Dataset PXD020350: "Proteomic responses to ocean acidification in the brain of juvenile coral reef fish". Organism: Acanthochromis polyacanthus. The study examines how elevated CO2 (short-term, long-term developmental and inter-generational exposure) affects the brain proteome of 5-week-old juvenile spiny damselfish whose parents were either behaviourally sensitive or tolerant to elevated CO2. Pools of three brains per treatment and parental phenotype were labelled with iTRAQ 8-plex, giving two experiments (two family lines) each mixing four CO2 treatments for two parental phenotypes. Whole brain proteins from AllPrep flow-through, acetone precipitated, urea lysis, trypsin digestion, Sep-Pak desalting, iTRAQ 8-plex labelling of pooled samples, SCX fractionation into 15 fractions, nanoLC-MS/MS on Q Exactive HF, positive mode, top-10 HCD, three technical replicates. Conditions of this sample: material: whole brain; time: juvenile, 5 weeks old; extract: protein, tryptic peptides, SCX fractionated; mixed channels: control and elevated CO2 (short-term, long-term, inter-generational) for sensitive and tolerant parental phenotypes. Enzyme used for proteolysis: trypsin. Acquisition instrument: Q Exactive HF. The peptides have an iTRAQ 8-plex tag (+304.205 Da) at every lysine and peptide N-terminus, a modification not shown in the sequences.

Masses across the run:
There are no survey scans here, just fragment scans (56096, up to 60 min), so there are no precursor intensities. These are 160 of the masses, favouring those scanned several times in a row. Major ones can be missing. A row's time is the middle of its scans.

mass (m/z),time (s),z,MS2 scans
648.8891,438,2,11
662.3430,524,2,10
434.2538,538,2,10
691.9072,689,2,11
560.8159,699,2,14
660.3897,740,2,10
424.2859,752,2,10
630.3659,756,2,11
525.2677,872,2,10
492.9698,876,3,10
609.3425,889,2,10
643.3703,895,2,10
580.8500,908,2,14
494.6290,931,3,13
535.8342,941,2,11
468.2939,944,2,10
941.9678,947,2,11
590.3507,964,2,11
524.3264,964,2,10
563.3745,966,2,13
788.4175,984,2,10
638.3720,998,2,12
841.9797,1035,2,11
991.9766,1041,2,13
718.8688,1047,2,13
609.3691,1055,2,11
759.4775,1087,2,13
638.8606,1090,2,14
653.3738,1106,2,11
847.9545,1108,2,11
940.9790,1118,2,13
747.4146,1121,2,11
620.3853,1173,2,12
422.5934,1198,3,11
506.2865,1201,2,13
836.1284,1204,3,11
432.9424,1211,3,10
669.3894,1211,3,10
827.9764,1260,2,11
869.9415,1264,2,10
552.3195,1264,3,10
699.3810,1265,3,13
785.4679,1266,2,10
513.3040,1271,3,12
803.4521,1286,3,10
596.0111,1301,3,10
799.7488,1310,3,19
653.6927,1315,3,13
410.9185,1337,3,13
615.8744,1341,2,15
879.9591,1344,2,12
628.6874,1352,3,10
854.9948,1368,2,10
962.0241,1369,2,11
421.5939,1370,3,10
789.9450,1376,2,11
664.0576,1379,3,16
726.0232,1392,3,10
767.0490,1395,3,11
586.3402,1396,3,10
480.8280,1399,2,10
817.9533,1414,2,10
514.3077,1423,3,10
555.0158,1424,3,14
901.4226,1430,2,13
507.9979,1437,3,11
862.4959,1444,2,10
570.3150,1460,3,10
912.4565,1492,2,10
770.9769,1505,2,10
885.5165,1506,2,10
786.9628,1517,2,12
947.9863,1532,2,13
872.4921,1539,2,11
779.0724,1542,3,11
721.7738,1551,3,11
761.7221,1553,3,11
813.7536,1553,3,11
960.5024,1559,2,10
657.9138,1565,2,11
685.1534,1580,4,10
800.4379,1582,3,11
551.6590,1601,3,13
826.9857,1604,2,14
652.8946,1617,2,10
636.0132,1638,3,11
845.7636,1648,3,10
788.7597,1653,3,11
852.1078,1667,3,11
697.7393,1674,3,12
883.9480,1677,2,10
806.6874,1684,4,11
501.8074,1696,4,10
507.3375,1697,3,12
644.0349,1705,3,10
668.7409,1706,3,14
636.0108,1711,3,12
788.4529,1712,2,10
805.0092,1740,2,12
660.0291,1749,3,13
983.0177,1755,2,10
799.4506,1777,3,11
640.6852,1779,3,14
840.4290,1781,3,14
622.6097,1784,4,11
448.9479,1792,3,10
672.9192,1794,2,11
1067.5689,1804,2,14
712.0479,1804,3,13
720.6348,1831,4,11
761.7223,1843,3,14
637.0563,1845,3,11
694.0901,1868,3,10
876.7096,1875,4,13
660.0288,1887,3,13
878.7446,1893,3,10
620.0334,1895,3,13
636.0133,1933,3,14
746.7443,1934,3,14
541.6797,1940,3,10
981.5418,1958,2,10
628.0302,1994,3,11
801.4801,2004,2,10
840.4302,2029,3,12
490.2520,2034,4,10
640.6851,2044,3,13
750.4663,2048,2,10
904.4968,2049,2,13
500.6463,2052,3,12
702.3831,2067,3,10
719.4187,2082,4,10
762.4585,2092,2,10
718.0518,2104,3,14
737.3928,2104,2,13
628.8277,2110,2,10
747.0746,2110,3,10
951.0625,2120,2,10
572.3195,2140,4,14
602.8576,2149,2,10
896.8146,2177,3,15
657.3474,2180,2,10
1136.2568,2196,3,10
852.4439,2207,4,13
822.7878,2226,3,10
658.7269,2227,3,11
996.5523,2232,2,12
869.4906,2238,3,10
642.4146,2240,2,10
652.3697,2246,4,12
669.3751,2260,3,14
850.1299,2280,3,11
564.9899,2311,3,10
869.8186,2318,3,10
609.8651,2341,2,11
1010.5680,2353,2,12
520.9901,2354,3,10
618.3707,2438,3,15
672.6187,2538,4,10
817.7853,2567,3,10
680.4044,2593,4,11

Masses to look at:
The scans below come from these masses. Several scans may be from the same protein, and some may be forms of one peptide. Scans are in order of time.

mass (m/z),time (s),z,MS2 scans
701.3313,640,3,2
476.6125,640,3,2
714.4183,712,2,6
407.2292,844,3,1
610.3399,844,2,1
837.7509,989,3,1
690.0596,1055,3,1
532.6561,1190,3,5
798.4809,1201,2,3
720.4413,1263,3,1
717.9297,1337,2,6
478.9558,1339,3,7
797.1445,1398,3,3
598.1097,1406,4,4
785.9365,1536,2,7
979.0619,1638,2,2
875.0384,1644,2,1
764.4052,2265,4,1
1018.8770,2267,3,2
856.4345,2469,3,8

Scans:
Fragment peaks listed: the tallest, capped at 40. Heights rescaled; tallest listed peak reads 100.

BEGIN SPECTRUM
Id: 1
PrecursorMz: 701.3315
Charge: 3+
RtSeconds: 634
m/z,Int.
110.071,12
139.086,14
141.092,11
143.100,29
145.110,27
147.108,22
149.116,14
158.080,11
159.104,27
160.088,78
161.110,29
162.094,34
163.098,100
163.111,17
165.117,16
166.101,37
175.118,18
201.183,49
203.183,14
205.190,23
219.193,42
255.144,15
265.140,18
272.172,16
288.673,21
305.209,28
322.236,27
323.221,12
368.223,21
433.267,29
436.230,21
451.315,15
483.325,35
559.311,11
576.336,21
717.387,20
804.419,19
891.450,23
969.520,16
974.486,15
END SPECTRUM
Marked peaks: 175.118 -> y1, 255.144 -> y2-NH3, 272.172 -> y2, 288.673 -> b2(2+), 305.209 -> whole tag, 559.311 -> b2-NH3, 576.336 -> b2, 717.387 -> y7, 804.419 -> y8, 891.450 -> y9, 974.486 -> y10-CH4SO
Top candidate: RDPM[Oxidation]DEM[Oxidation]SSGSSTLPR 0.90
Protein: Receptor expression-enhancing protein (A0A3Q1G669)

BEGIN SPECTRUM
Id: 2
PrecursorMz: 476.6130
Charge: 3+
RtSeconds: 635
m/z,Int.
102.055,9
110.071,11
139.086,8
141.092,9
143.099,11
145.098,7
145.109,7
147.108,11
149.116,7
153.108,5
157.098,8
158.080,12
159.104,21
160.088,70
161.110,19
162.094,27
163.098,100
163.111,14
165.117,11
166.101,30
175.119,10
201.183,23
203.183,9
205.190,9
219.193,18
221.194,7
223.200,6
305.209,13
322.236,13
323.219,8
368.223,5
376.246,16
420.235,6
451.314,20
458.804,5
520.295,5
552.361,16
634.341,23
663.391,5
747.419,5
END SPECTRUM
Marked peaks: 102.055 -> imm E, 305.209 -> whole tag, 376.246 -> b1, 451.314 -> y1, 520.295 -> b3, 552.361 -> y2, 634.341 -> b4, 663.391 -> y3-H2O, 747.419 -> b5
Top candidate: ASGNLETK 0.90
Protein: Non-selective voltage-gated ion channel VDAC3 (A0A3Q1HLE2)

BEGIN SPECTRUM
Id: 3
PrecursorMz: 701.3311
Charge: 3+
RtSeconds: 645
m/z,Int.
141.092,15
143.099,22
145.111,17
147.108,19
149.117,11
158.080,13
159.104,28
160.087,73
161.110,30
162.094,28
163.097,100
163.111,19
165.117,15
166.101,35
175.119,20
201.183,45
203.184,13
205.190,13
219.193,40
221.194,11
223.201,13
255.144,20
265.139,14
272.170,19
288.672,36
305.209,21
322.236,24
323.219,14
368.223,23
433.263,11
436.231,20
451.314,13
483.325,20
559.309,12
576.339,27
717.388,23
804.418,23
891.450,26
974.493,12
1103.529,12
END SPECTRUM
The same precursor as scan 1 and at about the same time. Shared peaks include scan 1's b2, b2(2+), y1, y2, y7, y8 and y9.
Marked peaks: 175.119 -> y1, 255.144 -> y2-NH3, 272.170 -> y2, 288.672 -> b2(2+), 305.209 -> whole tag, 559.309 -> b2-NH3, 576.339 -> b2, 717.388 -> y7, 804.418 -> y8, 891.450 -> y9, 974.493 -> y10-CH4SO, 1103.529 -> y11-CH4SO
Top candidate: RDPM[Oxidation]DEM[Oxidation]SSGSSTLPR 0.90
Protein: Receptor expression-enhancing protein (A0A3Q1G669)

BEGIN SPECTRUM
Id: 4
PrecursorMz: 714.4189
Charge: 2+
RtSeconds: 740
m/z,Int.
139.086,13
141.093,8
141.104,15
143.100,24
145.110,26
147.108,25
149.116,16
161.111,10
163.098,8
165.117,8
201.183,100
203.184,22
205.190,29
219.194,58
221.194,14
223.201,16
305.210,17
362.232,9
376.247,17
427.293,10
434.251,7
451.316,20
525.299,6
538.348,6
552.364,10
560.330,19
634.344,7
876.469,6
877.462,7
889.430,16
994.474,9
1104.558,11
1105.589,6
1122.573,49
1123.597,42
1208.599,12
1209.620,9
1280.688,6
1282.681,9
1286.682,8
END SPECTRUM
Same neutral mass as scan 2, in a different charge state, but 2 min later. The peaks in common include scan 2's b1, b4, y1 and y2.
Marked peaks: 305.210 -> whole tag, 376.247 -> b1, 451.316 -> y1, 552.364 -> y2, 634.344 -> b4, 876.469 -> b6
Top candidate: ASGNLETK 0.90
Protein: Non-selective voltage-gated ion channel VDAC3 (A0A3Q1HLE2)

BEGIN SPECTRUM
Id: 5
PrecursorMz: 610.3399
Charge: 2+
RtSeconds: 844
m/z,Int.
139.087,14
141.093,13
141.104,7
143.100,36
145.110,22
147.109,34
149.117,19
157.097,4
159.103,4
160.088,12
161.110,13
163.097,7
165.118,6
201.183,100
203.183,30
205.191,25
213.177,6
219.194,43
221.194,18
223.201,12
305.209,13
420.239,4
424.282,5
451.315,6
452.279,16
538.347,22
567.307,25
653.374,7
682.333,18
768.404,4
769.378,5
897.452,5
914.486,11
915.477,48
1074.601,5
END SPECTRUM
Marked peaks: 424.282 -> a1, 452.279 -> b1, 567.307 -> b2, 653.374 -> y5, 768.404 -> y6
Top candidate: FDHIEVR 0.85 or none of these 0.15
Protein: Neuropilin and tolloid-like protein 2 (A0A3Q1FNH6)

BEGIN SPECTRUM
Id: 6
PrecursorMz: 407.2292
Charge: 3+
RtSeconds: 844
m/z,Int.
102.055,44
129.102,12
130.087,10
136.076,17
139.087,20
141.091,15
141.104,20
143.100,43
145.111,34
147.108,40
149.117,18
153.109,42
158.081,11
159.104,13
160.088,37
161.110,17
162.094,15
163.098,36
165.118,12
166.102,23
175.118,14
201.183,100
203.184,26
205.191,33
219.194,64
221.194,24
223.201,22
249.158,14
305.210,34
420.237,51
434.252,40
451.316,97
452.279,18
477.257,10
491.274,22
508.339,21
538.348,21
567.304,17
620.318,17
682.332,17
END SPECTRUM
Marked peaks: 102.055 -> imm E, 175.118 -> y1, 305.210 -> whole tag, 452.279 -> b1, 567.304 -> b2
Top candidate: FDHIEVR 0.50 or none of these 0.50
Protein: Neuropilin and tolloid-like protein 2 (A0A3Q1FNH6), if the peptide is right

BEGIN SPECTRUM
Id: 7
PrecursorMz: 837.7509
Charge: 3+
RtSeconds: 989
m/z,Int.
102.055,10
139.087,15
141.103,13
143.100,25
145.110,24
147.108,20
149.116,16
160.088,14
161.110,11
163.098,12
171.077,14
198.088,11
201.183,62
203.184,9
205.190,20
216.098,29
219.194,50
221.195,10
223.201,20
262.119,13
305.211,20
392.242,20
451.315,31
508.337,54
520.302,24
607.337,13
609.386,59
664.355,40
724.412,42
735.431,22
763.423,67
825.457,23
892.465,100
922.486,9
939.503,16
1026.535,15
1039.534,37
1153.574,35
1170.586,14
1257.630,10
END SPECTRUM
Marked peaks: 102.055 -> imm E, 198.088 -> internal-QS-H2O, 216.098 -> internal-QS, 262.119 -> internal-FN, 305.211 -> whole tag, 392.242 -> b1, 451.315 -> y1, 508.337 -> y2, 520.302 -> b2, 607.337 -> b3, 609.386 -> y3, 664.355 -> b4, 724.412 -> y4, 735.431 -> a5, 763.423 -> b5, 825.457 -> y5, 892.465 -> b6, 939.503 -> y6, 1026.535 -> y7, 1039.534 -> b7, 1153.574 -> b8, 1170.586 -> y9, 1257.630 -> y10
Top candidate: SQSGVEFNTSGSSNTDTGK 0.99
Protein: Non-selective voltage-gated ion channel VDAC3 (A0A3Q1HLE2)

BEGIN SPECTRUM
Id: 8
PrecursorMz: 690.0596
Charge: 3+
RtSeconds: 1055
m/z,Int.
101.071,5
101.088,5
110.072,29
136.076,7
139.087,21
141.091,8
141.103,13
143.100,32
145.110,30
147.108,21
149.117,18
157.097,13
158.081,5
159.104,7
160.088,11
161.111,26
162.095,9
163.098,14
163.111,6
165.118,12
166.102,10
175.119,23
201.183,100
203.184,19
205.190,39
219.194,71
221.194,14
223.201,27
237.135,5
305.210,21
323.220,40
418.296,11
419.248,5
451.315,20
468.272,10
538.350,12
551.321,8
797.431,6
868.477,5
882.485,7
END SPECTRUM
Marked peaks: 110.072 -> imm H, 175.119 -> y1
Top candidate: VPPGVPSRRPPGAPSHR 0.25 or GLGIHDFEIHHGK 0.25 or none of these 0.50
More than one peptide fits the precursor and some of the fragments.

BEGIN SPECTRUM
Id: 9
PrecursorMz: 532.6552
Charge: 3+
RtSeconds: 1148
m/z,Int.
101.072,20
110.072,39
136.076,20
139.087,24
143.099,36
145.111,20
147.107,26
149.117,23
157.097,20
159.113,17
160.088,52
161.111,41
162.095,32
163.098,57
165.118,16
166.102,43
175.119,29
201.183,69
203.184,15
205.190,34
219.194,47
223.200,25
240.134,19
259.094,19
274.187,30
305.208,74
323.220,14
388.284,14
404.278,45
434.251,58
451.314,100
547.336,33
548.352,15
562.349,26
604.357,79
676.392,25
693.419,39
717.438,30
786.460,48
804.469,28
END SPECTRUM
Marked peaks: 305.208 -> whole tag, 434.251 -> b1, 451.314 -> y1, 547.336 -> b2, 562.349 -> y2-NH3, 604.357 -> b3, 676.392 -> y3-NH3, 693.419 -> y3, 717.438 -> b4, 786.460 -> b5-H2O, 804.469 -> b5
Top candidate: ELGLSVNQK 0.99
Protein: Non-selective voltage-gated ion channel VDAC3 (A0A3Q1HLE2)

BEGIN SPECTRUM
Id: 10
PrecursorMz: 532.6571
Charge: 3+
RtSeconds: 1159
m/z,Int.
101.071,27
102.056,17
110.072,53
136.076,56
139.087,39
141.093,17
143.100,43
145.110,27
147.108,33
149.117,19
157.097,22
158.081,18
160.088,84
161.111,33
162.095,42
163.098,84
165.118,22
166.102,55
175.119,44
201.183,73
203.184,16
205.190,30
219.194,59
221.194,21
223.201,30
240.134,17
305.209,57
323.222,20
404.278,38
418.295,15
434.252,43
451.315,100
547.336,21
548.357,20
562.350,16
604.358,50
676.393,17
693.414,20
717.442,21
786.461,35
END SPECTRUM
Same precursor as scan 9 and at about the same time. Shared peaks include that scan's b1, b2, b3, b4, y1 and y3.
Marked peaks: 101.071 -> imm Q, 102.056 -> imm E, 305.209 -> whole tag, 434.252 -> b1, 451.315 -> y1, 547.336 -> b2, 562.350 -> y2-NH3, 604.358 -> b3, 676.393 -> y3-NH3, 693.414 -> y3, 717.442 -> b4, 786.461 -> b5-H2O
Top candidate: ELGLSVNQK 0.99
Protein: Non-selective voltage-gated ion channel VDAC3 (A0A3Q1HLE2)

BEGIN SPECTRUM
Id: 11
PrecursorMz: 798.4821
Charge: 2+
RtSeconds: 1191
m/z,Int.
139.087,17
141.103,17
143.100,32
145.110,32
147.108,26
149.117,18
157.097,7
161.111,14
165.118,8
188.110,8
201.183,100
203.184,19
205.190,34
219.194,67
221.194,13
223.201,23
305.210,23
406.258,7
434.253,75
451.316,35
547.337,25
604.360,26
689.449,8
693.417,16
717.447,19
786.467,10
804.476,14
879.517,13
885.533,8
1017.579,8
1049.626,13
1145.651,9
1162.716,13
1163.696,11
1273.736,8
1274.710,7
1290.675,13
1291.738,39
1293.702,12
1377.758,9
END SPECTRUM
Same neutral mass as scan 10, in a different charge state. The peaks in common include that scan's b1, b2, b3, b4, y1 and y3.
Marked peaks: 305.210 -> whole tag, 406.258 -> a1, 434.253 -> b1, 451.316 -> y1, 547.337 -> b2, 604.360 -> b3, 689.449 -> a4, 693.417 -> y3, 717.447 -> b4, 786.467 -> b5-H2O, 804.476 -> b5, 879.517 -> y5, 885.533 -> b6-H2O, 1017.579 -> b7, 1049.626 -> y7, 1145.651 -> b8, 1162.716 -> y8
Top candidate: ELGLSVNQK 0.99
Protein: Non-selective voltage-gated ion channel VDAC3 (A0A3Q1HLE2)

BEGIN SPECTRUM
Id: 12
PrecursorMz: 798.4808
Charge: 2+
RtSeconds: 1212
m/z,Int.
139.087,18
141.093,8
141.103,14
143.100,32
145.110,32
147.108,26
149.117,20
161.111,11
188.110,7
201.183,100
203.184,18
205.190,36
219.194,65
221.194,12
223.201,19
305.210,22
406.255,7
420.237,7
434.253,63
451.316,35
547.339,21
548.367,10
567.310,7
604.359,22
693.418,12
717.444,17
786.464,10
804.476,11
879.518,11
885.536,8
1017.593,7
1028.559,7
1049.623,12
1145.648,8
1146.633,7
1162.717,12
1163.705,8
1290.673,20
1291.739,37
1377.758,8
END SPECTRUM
The same neutral mass as scan 10, in a different charge state. Recurring here: scan 10's b1, b2, b3, b4, y1 and y3.
Marked peaks: 305.210 -> whole tag, 406.255 -> a1, 434.253 -> b1, 451.316 -> y1, 547.339 -> b2, 604.359 -> b3, 693.418 -> y3, 717.444 -> b4, 786.464 -> b5-H2O, 804.476 -> b5, 879.518 -> y5, 885.536 -> b6-H2O, 1017.593 -> b7, 1049.623 -> y7, 1145.648 -> b8, 1162.717 -> y8
Top candidate: ELGLSVNQK 0.99
Protein: Non-selective voltage-gated ion channel VDAC3 (A0A3Q1HLE2)

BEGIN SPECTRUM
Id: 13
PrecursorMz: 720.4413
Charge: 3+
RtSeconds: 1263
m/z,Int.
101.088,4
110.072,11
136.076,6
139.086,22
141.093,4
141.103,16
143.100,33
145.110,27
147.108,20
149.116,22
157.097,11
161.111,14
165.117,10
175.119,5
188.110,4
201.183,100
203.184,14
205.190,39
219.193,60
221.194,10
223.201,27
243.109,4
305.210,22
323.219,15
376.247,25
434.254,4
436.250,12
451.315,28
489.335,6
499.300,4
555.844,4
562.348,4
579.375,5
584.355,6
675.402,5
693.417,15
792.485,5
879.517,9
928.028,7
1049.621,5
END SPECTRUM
Relative to scan 11, the neutral mass is about 563.35 Da heavier. The peaks in common include scan 11's y1, y3, y5 and y7.
Marked peaks: 305.210 -> whole tag, 436.250 -> b1, 451.315 -> y1, 499.300 -> b3(2+), 555.844 -> b4(2+), 562.348 -> y2-NH3, 579.375 -> y2, 584.355 -> b5(2+), 675.402 -> b7-H2O(2+), 693.417 -> y3, 792.485 -> y4, 879.517 -> y5, 1049.621 -> y7
Top candidate: MKELGLSVNQK 0.90
Protein: Non-selective voltage-gated ion channel VDAC3 (A0A3Q1HLE2)

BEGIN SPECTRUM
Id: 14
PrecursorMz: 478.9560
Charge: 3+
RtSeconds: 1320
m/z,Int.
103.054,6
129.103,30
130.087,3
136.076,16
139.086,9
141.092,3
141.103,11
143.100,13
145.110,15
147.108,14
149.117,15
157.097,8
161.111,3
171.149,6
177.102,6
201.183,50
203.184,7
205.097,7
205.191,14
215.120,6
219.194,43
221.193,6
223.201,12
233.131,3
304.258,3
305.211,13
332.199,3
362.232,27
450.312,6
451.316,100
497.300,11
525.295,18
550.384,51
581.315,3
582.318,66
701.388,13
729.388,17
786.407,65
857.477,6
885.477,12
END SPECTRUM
Marked peaks: 129.103 -> internal-GV-CO, 136.076 -> imm Y, 157.097 -> internal-GV, 177.102 -> internal-GF-CO, 205.097 -> internal-GF, 305.211 -> whole tag, 362.232 -> b1, 451.316 -> y1, 497.300 -> a2, 525.295 -> b2, 550.384 -> y2, 582.318 -> b3, 701.388 -> a4, 729.388 -> b4, 786.407 -> b5, 857.477 -> a6, 885.477 -> b6
Top candidate: GYGFGVVK 0.99
Protein: Non-selective voltage-gated ion channel VDAC3 (A0A3Q1HLE2)

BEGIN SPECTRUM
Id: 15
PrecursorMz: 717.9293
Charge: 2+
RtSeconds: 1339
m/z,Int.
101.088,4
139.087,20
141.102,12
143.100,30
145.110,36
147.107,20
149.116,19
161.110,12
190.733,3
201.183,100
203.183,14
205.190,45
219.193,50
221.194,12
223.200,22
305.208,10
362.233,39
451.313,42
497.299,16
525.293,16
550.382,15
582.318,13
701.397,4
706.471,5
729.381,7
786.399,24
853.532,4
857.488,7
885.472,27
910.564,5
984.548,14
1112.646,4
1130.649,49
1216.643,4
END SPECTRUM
The same neutral mass as scan 14, in a different charge state and at about the same time. The peaks in common include scan 14's b1, b2, b3, b4, b5, b6, y1 and y2.
Marked peaks: 305.208 -> whole tag, 362.233 -> b1, 451.313 -> y1, 497.299 -> a2, 525.293 -> b2, 550.382 -> y2, 582.318 -> b3, 706.471 -> y4, 729.381 -> b4, 786.399 -> b5, 853.532 -> y5, 885.472 -> b6, 910.564 -> y6, 984.548 -> b7
Top candidate: GYGFGVVK 0.99
Protein: Non-selective voltage-gated ion channel VDAC3 (A0A3Q1HLE2)

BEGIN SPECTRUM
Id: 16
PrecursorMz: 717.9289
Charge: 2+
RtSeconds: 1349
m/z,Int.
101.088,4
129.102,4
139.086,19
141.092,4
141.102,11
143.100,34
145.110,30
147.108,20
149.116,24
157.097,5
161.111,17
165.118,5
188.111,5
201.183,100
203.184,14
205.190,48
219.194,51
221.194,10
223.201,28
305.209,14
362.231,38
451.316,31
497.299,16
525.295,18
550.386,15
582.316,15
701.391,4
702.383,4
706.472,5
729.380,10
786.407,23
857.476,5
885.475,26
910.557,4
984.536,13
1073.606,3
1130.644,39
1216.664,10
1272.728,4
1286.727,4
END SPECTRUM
Same precursor as scan 15 and at about the same time. Shared peaks include that scan's b4, b5, b6, b7, y1, y2, y4 and y6.
Marked peaks: 305.209 -> whole tag, 362.231 -> b1, 451.316 -> y1, 497.299 -> a2, 525.295 -> b2, 550.386 -> y2, 582.316 -> b3, 701.391 -> a4, 706.472 -> y4, 729.380 -> b4, 786.407 -> b5, 857.476 -> a6, 885.475 -> b6, 910.557 -> y6, 984.536 -> b7
Top candidate: GYGFGVVK 0.99
Protein: Non-selective voltage-gated ion channel VDAC3 (A0A3Q1HLE2)

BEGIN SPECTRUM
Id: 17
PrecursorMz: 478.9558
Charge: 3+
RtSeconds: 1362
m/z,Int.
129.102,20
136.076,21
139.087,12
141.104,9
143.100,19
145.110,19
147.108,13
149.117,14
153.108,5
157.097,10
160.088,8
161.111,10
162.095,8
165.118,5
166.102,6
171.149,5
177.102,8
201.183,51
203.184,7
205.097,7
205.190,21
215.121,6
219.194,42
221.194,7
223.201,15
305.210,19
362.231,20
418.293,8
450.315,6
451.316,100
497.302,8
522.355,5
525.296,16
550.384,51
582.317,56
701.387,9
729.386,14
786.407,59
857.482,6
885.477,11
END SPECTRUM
The same precursor as scan 14. Recurring here: that scan's b1, b2, b3, b4, b5, b6, y1 and y2.
Marked peaks: 129.102 -> internal-GV-CO, 136.076 -> imm Y, 157.097 -> internal-GV, 177.102 -> internal-GF-CO, 205.097 -> internal-GF, 305.210 -> whole tag, 362.231 -> b1, 451.316 -> y1, 497.302 -> a2, 525.296 -> b2, 550.384 -> y2, 582.317 -> b3, 701.387 -> a4, 729.386 -> b4, 786.407 -> b5, 857.482 -> a6, 885.477 -> b6
Top candidate: GYGFGVVK 0.99
Protein: Non-selective voltage-gated ion channel VDAC3 (A0A3Q1HLE2)

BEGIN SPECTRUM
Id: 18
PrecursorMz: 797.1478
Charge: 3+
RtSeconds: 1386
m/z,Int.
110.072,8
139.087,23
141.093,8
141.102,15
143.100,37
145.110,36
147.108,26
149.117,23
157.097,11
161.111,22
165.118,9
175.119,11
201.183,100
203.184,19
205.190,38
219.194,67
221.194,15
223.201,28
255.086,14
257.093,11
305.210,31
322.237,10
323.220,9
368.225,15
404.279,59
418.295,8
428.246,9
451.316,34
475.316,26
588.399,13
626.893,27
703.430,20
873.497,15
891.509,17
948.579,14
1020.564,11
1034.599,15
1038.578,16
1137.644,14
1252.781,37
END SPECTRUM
Marked peaks: 305.210 -> whole tag, 404.279 -> b1, 451.316 -> y1, 475.316 -> b2, 588.399 -> b3, 626.893 -> y6(2+), 703.430 -> b4, 873.497 -> b6-H2O, 891.509 -> b6, 1020.564 -> b7-H2O, 1038.578 -> b7, 1137.644 -> b8, 1252.781 -> y6
Top candidate: VALDTSFVPNTGKK 0.75 or LGLDTSFVPNTGKK 0.20
More than one peptide fits the precursor and some of the fragments.
Protein: Non-selective voltage-gated ion channel VDAC3 (A0A3Q1HLE2), if the peptide is right

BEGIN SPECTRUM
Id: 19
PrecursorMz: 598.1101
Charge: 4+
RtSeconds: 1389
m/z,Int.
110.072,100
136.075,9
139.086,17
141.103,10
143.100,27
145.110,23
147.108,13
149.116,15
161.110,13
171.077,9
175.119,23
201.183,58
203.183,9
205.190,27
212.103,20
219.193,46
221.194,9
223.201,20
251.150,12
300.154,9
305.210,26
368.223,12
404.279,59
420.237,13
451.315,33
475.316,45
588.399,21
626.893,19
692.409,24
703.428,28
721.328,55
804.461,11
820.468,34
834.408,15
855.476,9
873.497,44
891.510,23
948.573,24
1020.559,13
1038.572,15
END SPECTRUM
Marked peaks: 300.154 -> internal-ALD, 305.210 -> whole tag, 404.279 -> b1, 451.315 -> y1, 475.316 -> b2, 588.399 -> b3, 626.893 -> y6(2+), 703.428 -> b4, 873.497 -> b6-H2O, 891.510 -> b6, 1020.559 -> b7-H2O, 1038.572 -> b7
Top candidate: VALDTSFVPNTGKK 0.98
Protein: Non-selective voltage-gated ion channel VDAC3 (A0A3Q1HLE2)

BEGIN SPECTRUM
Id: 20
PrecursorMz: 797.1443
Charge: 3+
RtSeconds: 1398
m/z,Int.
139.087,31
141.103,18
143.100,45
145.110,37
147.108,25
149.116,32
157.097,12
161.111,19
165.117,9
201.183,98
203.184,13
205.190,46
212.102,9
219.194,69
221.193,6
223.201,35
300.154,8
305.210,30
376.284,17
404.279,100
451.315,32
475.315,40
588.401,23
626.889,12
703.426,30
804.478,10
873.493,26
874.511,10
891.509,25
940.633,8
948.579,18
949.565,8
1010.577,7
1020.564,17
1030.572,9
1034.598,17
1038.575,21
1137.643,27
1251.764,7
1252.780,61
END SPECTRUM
Same neutral mass as scan 19, at another charge and at about the same time. Recurring here: scan 19's b1, b2, b3, b4, b6, b7, y1 and y6(2+).
Marked peaks: 212.102 -> internal-PN, 300.154 -> internal-ALD, 305.210 -> whole tag, 376.284 -> a1, 404.279 -> b1, 451.315 -> y1, 475.315 -> b2, 588.401 -> b3, 626.889 -> y6(2+), 703.426 -> b4, 804.478 -> b5, 873.493 -> b6-H2O, 891.509 -> b6, 940.633 -> y3, 1010.577 -> a7, 1020.564 -> b7-H2O, 1038.575 -> b7, 1137.643 -> b8, 1252.780 -> y6
Top candidate: VALDTSFVPNTGKK 0.98
Protein: Non-selective voltage-gated ion channel VDAC3 (A0A3Q1HLE2)

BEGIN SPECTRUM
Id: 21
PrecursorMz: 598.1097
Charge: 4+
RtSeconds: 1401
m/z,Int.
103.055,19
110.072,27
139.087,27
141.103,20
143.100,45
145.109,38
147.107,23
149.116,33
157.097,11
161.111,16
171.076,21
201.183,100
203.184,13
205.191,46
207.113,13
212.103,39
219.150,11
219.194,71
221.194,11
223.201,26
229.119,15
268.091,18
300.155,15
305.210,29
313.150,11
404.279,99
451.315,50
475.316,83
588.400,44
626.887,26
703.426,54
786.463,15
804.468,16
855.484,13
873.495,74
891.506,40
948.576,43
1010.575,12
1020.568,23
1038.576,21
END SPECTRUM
The same neutral mass as scan 20, at another charge and at about the same time. Shared peaks include scan 20's b2, b3, b4, b5, b6, b7, y1 and y6(2+).
Marked peaks: 212.103 -> internal-PN, 229.119 -> internal-LD, 300.155 -> internal-ALD, 305.210 -> whole tag, 313.150 -> internal-PNT, 404.279 -> b1, 451.315 -> y1, 475.316 -> b2, 588.400 -> b3, 626.887 -> y6(2+), 703.426 -> b4, 786.463 -> b5-H2O, 804.468 -> b5, 873.495 -> b6-H2O, 891.506 -> b6, 1010.575 -> a7, 1020.568 -> b7-H2O, 1038.576 -> b7
Top candidate: VALDTSFVPNTGKK 0.98
Protein: Non-selective voltage-gated ion channel VDAC3 (A0A3Q1HLE2)

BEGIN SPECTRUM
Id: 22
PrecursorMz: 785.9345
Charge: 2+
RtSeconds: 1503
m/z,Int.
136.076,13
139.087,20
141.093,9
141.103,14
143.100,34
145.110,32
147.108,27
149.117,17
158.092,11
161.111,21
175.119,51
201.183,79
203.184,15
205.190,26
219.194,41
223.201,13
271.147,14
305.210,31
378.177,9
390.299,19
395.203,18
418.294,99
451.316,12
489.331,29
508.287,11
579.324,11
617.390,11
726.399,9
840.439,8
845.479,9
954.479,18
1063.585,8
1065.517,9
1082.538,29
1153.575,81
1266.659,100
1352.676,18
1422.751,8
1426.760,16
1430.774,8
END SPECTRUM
Marked peaks: 136.076 -> imm Y, 158.092 -> y1-NH3, 175.119 -> y1, 378.177 -> y3-NH3, 390.299 -> a1, 395.203 -> y3, 418.294 -> b1, 489.331 -> b2, 508.287 -> y4, 579.324 -> y5, 617.390 -> b3, 726.399 -> y6, 840.439 -> y7, 845.479 -> b5, 954.479 -> y8, 1063.585 -> b7, 1065.517 -> y9-NH3, 1082.538 -> y9, 1153.575 -> y10
Top candidate: LAQNNFALGYR 0.99
Protein: Non-selective voltage-gated ion channel VDAC3 (A0A3Q1HLE2)

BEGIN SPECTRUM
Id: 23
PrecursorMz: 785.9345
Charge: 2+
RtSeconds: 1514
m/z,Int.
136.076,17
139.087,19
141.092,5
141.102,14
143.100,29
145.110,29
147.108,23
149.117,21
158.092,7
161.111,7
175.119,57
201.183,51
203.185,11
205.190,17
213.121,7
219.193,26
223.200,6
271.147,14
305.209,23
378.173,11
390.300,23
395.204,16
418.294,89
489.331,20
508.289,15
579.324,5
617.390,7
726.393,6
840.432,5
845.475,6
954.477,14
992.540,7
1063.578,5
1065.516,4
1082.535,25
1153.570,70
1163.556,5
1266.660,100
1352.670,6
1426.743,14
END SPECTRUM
Same precursor as scan 22 and at about the same time. Recurring here: that scan's y3, y4, y5, y6, y7, y8, y9 and y10.
Marked peaks: 136.076 -> imm Y, 158.092 -> y1-NH3, 175.119 -> y1, 305.209 -> whole tag, 378.173 -> y3-NH3, 390.300 -> a1, 395.204 -> y3, 418.294 -> b1, 489.331 -> b2, 508.289 -> y4, 579.324 -> y5, 617.390 -> b3, 726.393 -> y6, 840.432 -> y7, 845.475 -> b5, 954.477 -> y8, 992.540 -> b6, 1063.578 -> b7, 1065.516 -> y9-NH3, 1082.535 -> y9, 1153.570 -> y10
Top candidate: LAQNNFALGYR 0.99
Protein: Non-selective voltage-gated ion channel VDAC3 (A0A3Q1HLE2)

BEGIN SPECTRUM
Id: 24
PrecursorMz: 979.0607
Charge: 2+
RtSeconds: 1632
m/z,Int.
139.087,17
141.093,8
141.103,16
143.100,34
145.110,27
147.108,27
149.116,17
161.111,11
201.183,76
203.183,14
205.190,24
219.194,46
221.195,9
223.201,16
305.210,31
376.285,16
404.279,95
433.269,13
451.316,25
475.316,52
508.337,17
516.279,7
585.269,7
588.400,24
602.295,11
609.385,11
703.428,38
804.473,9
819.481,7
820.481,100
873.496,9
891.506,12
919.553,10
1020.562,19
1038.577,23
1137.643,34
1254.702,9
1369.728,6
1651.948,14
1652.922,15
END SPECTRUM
Against scan 21, this peptide measures about 432.30 Da lighter. The peaks in common include scan 21's b1, b2, b3, b4, b5, b6, b7 and y1.
Marked peaks: 305.210 -> whole tag, 376.285 -> a1, 404.279 -> b1, 451.316 -> y1, 475.316 -> b2, 508.337 -> y2, 588.400 -> b3, 609.385 -> y3, 703.428 -> b4, 804.473 -> b5, 820.481 -> y5, 873.496 -> b6-H2O, 891.506 -> b6, 919.553 -> y6, 1020.562 -> b7-H2O, 1038.577 -> b7, 1137.643 -> b8, 1254.702 -> y9, 1369.728 -> y10
Top candidate: VALDTSFVPNTGK 0.99
Protein: Non-selective voltage-gated ion channel VDAC3 (A0A3Q1HLE2)

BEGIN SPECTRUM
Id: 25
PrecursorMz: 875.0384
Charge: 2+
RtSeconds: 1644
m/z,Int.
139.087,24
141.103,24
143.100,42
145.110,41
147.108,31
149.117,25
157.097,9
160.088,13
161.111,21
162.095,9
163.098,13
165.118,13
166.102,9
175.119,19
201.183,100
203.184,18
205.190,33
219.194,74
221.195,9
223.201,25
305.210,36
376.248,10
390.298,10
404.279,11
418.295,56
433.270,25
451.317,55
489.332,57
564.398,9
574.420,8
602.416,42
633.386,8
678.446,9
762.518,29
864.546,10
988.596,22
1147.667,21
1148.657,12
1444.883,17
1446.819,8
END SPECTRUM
Marked peaks: 305.210 -> whole tag, 390.298 -> a1, 418.295 -> b1, 451.317 -> y1, 489.332 -> b2, 564.398 -> y2, 574.420 -> a3, 602.416 -> b3, 678.446 -> y3, 864.546 -> y5, 1147.667 -> y8
Top candidate: LALPADSVNIK 0.99
Protein: Cullin-5 (A0A3Q1H848)

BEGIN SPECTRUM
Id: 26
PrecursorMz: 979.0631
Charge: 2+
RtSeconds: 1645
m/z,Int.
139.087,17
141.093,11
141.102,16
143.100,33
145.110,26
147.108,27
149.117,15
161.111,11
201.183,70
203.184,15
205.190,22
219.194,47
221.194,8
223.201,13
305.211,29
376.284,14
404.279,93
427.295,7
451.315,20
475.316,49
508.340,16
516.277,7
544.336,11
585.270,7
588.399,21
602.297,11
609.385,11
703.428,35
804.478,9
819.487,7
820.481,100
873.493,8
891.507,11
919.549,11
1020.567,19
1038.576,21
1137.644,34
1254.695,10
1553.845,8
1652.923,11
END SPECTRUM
Same precursor as scan 24 and at about the same time. The peaks in common include that scan's b7, b8, y1, y2, y3, y5, y6 and y9.
Marked peaks: 305.211 -> whole tag, 376.284 -> a1, 404.279 -> b1, 451.315 -> y1, 475.316 -> b2, 508.340 -> y2, 588.399 -> b3, 609.385 -> y3, 703.428 -> b4, 804.478 -> b5, 820.481 -> y5, 873.493 -> b6-H2O, 891.507 -> b6, 919.549 -> y6, 1020.567 -> b7-H2O, 1038.576 -> b7, 1137.644 -> b8, 1254.695 -> y9, 1553.845 -> y12
Top candidate: VALDTSFVPNTGK 0.99
Protein: Non-selective voltage-gated ion channel VDAC3 (A0A3Q1HLE2)

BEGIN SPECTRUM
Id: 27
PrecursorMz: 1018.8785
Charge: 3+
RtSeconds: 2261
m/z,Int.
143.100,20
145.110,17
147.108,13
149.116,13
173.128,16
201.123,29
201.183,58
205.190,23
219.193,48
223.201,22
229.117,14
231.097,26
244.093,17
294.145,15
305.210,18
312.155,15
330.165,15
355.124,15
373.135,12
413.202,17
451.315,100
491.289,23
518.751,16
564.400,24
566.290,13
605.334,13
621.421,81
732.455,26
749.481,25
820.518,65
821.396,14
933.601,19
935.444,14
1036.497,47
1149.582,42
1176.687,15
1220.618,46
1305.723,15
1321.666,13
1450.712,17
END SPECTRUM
Marked peaks: 173.128 -> internal-VT-CO, 201.123 -> internal-VT, 229.117 -> internal-EV, 231.097 -> internal-TE, 244.093 -> internal-DQ, 305.210 -> whole tag, 312.155 -> internal-TEV-H2O, 330.165 -> internal-TEV, 355.124 -> internal-EDQ-H2O, 373.135 -> internal-EDQ, 451.315 -> y1, 491.289 -> b1, 564.400 -> y2, 605.334 -> b2, 621.421 -> y3, 732.455 -> y4-NH3, 749.481 -> y4, 820.518 -> y5, 933.601 -> y6, 935.444 -> b5, 1036.497 -> b6, 1149.582 -> b7, 1176.687 -> y8, 1220.618 -> b8, 1305.723 -> y9, 1321.666 -> b9, 1450.712 -> b10
Top candidate: WNTDNTLATEVTVEDQLAQGLK 0.99
Protein: Non-selective voltage-gated ion channel VDAC3 (A0A3Q1HLE2)

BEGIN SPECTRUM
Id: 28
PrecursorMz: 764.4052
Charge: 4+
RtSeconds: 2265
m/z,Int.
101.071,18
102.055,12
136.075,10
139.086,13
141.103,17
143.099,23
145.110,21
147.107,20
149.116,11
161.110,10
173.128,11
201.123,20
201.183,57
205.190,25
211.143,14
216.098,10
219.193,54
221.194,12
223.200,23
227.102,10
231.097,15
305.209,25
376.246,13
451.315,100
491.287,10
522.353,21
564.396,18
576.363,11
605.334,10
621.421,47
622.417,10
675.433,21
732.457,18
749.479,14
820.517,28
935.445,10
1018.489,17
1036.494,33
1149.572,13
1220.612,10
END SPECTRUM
Same neutral mass as scan 27, in a different charge state and at about the same time. Shared peaks include scan 27's b6, b7, b8, y1, y2, y3, y4 and y5.
Marked peaks: 101.071 -> imm Q, 102.055 -> imm E, 305.209 -> whole tag, 451.315 -> y1, 491.287 -> b1, 564.396 -> y2, 605.334 -> b2, 621.421 -> y3, 732.457 -> y4-NH3, 749.479 -> y4, 820.517 -> y5, 935.445 -> b5, 1018.489 -> b6-H2O, 1036.494 -> b6, 1149.572 -> b7, 1220.612 -> b8
Top candidate: WNTDNTLATEVTVEDQLAQGLK 0.90
Protein: Non-selective voltage-gated ion channel VDAC3 (A0A3Q1HLE2)

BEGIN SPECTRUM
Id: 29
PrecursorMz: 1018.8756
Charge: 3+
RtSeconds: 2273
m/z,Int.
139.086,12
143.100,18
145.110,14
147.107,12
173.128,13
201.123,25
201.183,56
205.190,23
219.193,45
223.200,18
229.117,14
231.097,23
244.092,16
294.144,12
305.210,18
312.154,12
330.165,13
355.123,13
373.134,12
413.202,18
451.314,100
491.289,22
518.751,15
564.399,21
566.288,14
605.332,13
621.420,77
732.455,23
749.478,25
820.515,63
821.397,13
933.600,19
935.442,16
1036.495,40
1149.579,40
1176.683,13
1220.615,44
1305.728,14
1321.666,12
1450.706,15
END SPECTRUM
The same precursor as scan 27 and at about the same time. The peaks in common include that scan's y1, y2, y3, y4, y5, y6, y8 and y9.
Marked peaks: 173.128 -> internal-VT-CO, 201.123 -> internal-VT, 229.117 -> internal-EV, 231.097 -> internal-TE, 244.092 -> internal-DQ, 305.210 -> whole tag, 312.154 -> internal-TEV-H2O, 330.165 -> internal-TEV, 355.123 -> internal-EDQ-H2O, 373.134 -> internal-EDQ, 451.314 -> y1, 491.289 -> b1, 564.399 -> y2, 605.332 -> b2, 621.420 -> y3, 732.455 -> y4-NH3, 749.478 -> y4, 820.515 -> y5, 933.600 -> y6, 935.442 -> b5, 1036.495 -> b6, 1149.579 -> b7, 1176.683 -> y8, 1220.615 -> b8, 1305.728 -> y9, 1321.666 -> b9, 1450.706 -> b10
Top candidate: WNTDNTLATEVTVEDQLAQGLK 0.99
Protein: Non-selective voltage-gated ion channel VDAC3 (A0A3Q1HLE2)

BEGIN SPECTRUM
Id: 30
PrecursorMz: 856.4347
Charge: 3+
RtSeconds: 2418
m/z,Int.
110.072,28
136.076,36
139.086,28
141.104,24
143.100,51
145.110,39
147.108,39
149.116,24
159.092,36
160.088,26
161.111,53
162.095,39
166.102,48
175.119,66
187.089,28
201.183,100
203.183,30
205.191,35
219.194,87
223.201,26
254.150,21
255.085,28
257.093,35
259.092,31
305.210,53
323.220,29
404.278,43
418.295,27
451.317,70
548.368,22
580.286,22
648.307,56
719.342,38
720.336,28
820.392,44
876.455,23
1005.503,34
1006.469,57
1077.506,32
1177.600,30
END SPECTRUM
Marked peaks: 159.092 -> imm W, 175.119 -> y1, 305.210 -> whole tag, 404.278 -> b1, 648.307 -> y6, 719.342 -> y7, 820.392 -> y8, 876.455 -> b5, 1005.503 -> b6, 1006.469 -> y9, 1077.506 -> y10, 1177.600 -> b8
Top candidate: VN[Deamidated]DELETAVTLAWTAGSNNTR 0.90
Protein: Non-selective voltage-gated ion channel VDAC3 (A0A3Q1HLE2)

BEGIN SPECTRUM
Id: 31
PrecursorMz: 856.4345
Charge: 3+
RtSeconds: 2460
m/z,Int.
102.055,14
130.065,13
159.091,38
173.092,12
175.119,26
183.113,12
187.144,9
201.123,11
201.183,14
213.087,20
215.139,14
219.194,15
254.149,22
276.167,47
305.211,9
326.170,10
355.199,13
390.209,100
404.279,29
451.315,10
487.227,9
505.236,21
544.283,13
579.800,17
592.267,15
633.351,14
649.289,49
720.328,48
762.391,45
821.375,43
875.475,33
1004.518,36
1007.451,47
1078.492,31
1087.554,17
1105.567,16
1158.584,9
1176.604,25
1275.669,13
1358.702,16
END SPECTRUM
Marked peaks: 102.055 -> imm E, 159.091 -> imm W, 173.092 -> internal-TA, 175.119 -> y1, 183.113 -> internal-VT-H2O, 187.144 -> internal-TL-CO, 201.123 -> internal-VT, 215.139 -> internal-TL, 276.167 -> y2, 305.211 -> whole tag, 390.209 -> y3, 404.279 -> b1, 487.227 -> y4-H2O, 505.236 -> y4, 592.267 -> y5, 633.351 -> b3, 649.289 -> y6, 720.328 -> y7, 762.391 -> b4, 821.375 -> y8, 875.475 -> b5, 1004.518 -> b6, 1007.451 -> y9, 1078.492 -> y10, 1087.554 -> b7-H2O, 1105.567 -> b7, 1158.584 -> b8-H2O, 1176.604 -> b8, 1275.669 -> b9, 1358.702 -> b10-H2O
Top candidate: VNDELETAVTLAWTAGSN[Deamidated]NTR 0.80 or VNDELETAVTLAWTAGSNN[Deamidated]TR 0.20
Positional isomers that this scan does not fully resolve.
Protein: Non-selective voltage-gated ion channel VDAC3 (A0A3Q1HLE2)

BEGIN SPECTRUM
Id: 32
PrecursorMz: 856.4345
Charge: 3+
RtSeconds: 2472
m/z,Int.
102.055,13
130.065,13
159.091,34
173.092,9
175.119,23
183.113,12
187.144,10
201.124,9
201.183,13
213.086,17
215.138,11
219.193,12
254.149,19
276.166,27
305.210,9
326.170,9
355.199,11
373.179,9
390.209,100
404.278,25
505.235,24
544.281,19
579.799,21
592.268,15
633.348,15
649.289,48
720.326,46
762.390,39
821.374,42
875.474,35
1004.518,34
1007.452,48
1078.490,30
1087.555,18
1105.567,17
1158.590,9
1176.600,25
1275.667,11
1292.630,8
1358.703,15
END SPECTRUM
Marked peaks: 102.055 -> imm E, 159.091 -> imm W, 173.092 -> internal-TA, 175.119 -> y1, 183.113 -> internal-VT-H2O, 187.144 -> internal-TL-CO, 201.124 -> internal-VT, 215.138 -> internal-TL, 276.166 -> y2, 305.210 -> whole tag, 373.179 -> y3-NH3, 390.209 -> y3, 404.278 -> b1, 505.235 -> y4, 592.268 -> y5, 633.348 -> b3, 649.289 -> y6, 720.326 -> y7, 762.390 -> b4, 821.374 -> y8, 875.474 -> b5, 1004.518 -> b6, 1007.452 -> y9, 1078.490 -> y10, 1087.555 -> b7-H2O, 1105.567 -> b7, 1158.590 -> b8-H2O, 1176.600 -> b8, 1275.667 -> b9, 1292.630 -> y12, 1358.703 -> b10-H2O
Top candidate: VNDELETAVTLAWTAGSN[Deamidated]NTR 0.98
Protein: Non-selective voltage-gated ion channel VDAC3 (A0A3Q1HLE2)

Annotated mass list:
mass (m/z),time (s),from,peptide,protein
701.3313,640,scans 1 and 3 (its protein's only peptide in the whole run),RDPM[Oxidation]DEM[Oxidation]SSGSSTLPR,Receptor expression-enhancing protein (A0A3Q1G669) (rests on one peptide)
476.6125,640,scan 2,ASGNLETK,Non-selective voltage-gated ion channel VDAC3 (A0A3Q1HLE2)
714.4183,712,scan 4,ASGNLETK,Non-selective voltage-gated ion channel VDAC3 (A0A3Q1HLE2)
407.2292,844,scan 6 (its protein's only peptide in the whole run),FDHIEVR (only a guess),"Neuropilin and tolloid-like protein 2 (A0A3Q1FNH6), if the peptide is right (rests on one peptide)"
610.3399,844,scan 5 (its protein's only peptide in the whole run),FDHIEVR,Neuropilin and tolloid-like protein 2 (A0A3Q1FNH6) (rests on one peptide)
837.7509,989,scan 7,SQSGVEFNTSGSSNTDTGK,Non-selective voltage-gated ion channel VDAC3 (A0A3Q1HLE2)
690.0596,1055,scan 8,VPPGVPSRRPPGAPSHR (only a guess),-
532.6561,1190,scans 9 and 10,ELGLSVNQK,Non-selective voltage-gated ion channel VDAC3 (A0A3Q1HLE2)
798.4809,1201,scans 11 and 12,ELGLSVNQK,Non-selective voltage-gated ion channel VDAC3 (A0A3Q1HLE2)
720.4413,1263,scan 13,MKELGLSVNQK,Non-selective voltage-gated ion channel VDAC3 (A0A3Q1HLE2)
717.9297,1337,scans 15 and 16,GYGFGVVK,Non-selective voltage-gated ion channel VDAC3 (A0A3Q1HLE2)
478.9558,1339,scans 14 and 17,GYGFGVVK,Non-selective voltage-gated ion channel VDAC3 (A0A3Q1HLE2)
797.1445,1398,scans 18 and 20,VALDTSFVPNTGKK,Non-selective voltage-gated ion channel VDAC3 (A0A3Q1HLE2)
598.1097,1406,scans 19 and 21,VALDTSFVPNTGKK,Non-selective voltage-gated ion channel VDAC3 (A0A3Q1HLE2)
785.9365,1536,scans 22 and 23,LAQNNFALGYR,Non-selective voltage-gated ion channel VDAC3 (A0A3Q1HLE2)
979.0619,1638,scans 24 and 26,VALDTSFVPNTGK,Non-selective voltage-gated ion channel VDAC3 (A0A3Q1HLE2)
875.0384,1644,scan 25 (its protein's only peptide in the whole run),LALPADSVNIK,Cullin-5 (A0A3Q1H848) (rests on one peptide)
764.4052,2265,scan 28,WNTDNTLATEVTVEDQLAQGLK,Non-selective voltage-gated ion channel VDAC3 (A0A3Q1HLE2)
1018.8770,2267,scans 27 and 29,WNTDNTLATEVTVEDQLAQGLK,Non-selective voltage-gated ion channel VDAC3 (A0A3Q1HLE2)
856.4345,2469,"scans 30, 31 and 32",VNDELETAVTLAWTAGSN[Deamidated]NTR,Non-selective voltage-gated ion channel VDAC3 (A0A3Q1HLE2)

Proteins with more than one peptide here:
- Scans 2, 4, 7, 9, 10, 11, 12, 13, 14, 15, 16, 17, 19, 20, 21, 22, 23, 24, 26, 27, 28, 29, 30, 31 and 32: 10 peptides of Non-selective voltage-gated ion channel VDAC3 (A0A3Q1HLE2). These scans cover residues 25-32, 39-65, 68-114, 166-176 and 200-220 of its 289 residues. Scan 18 may belong here too.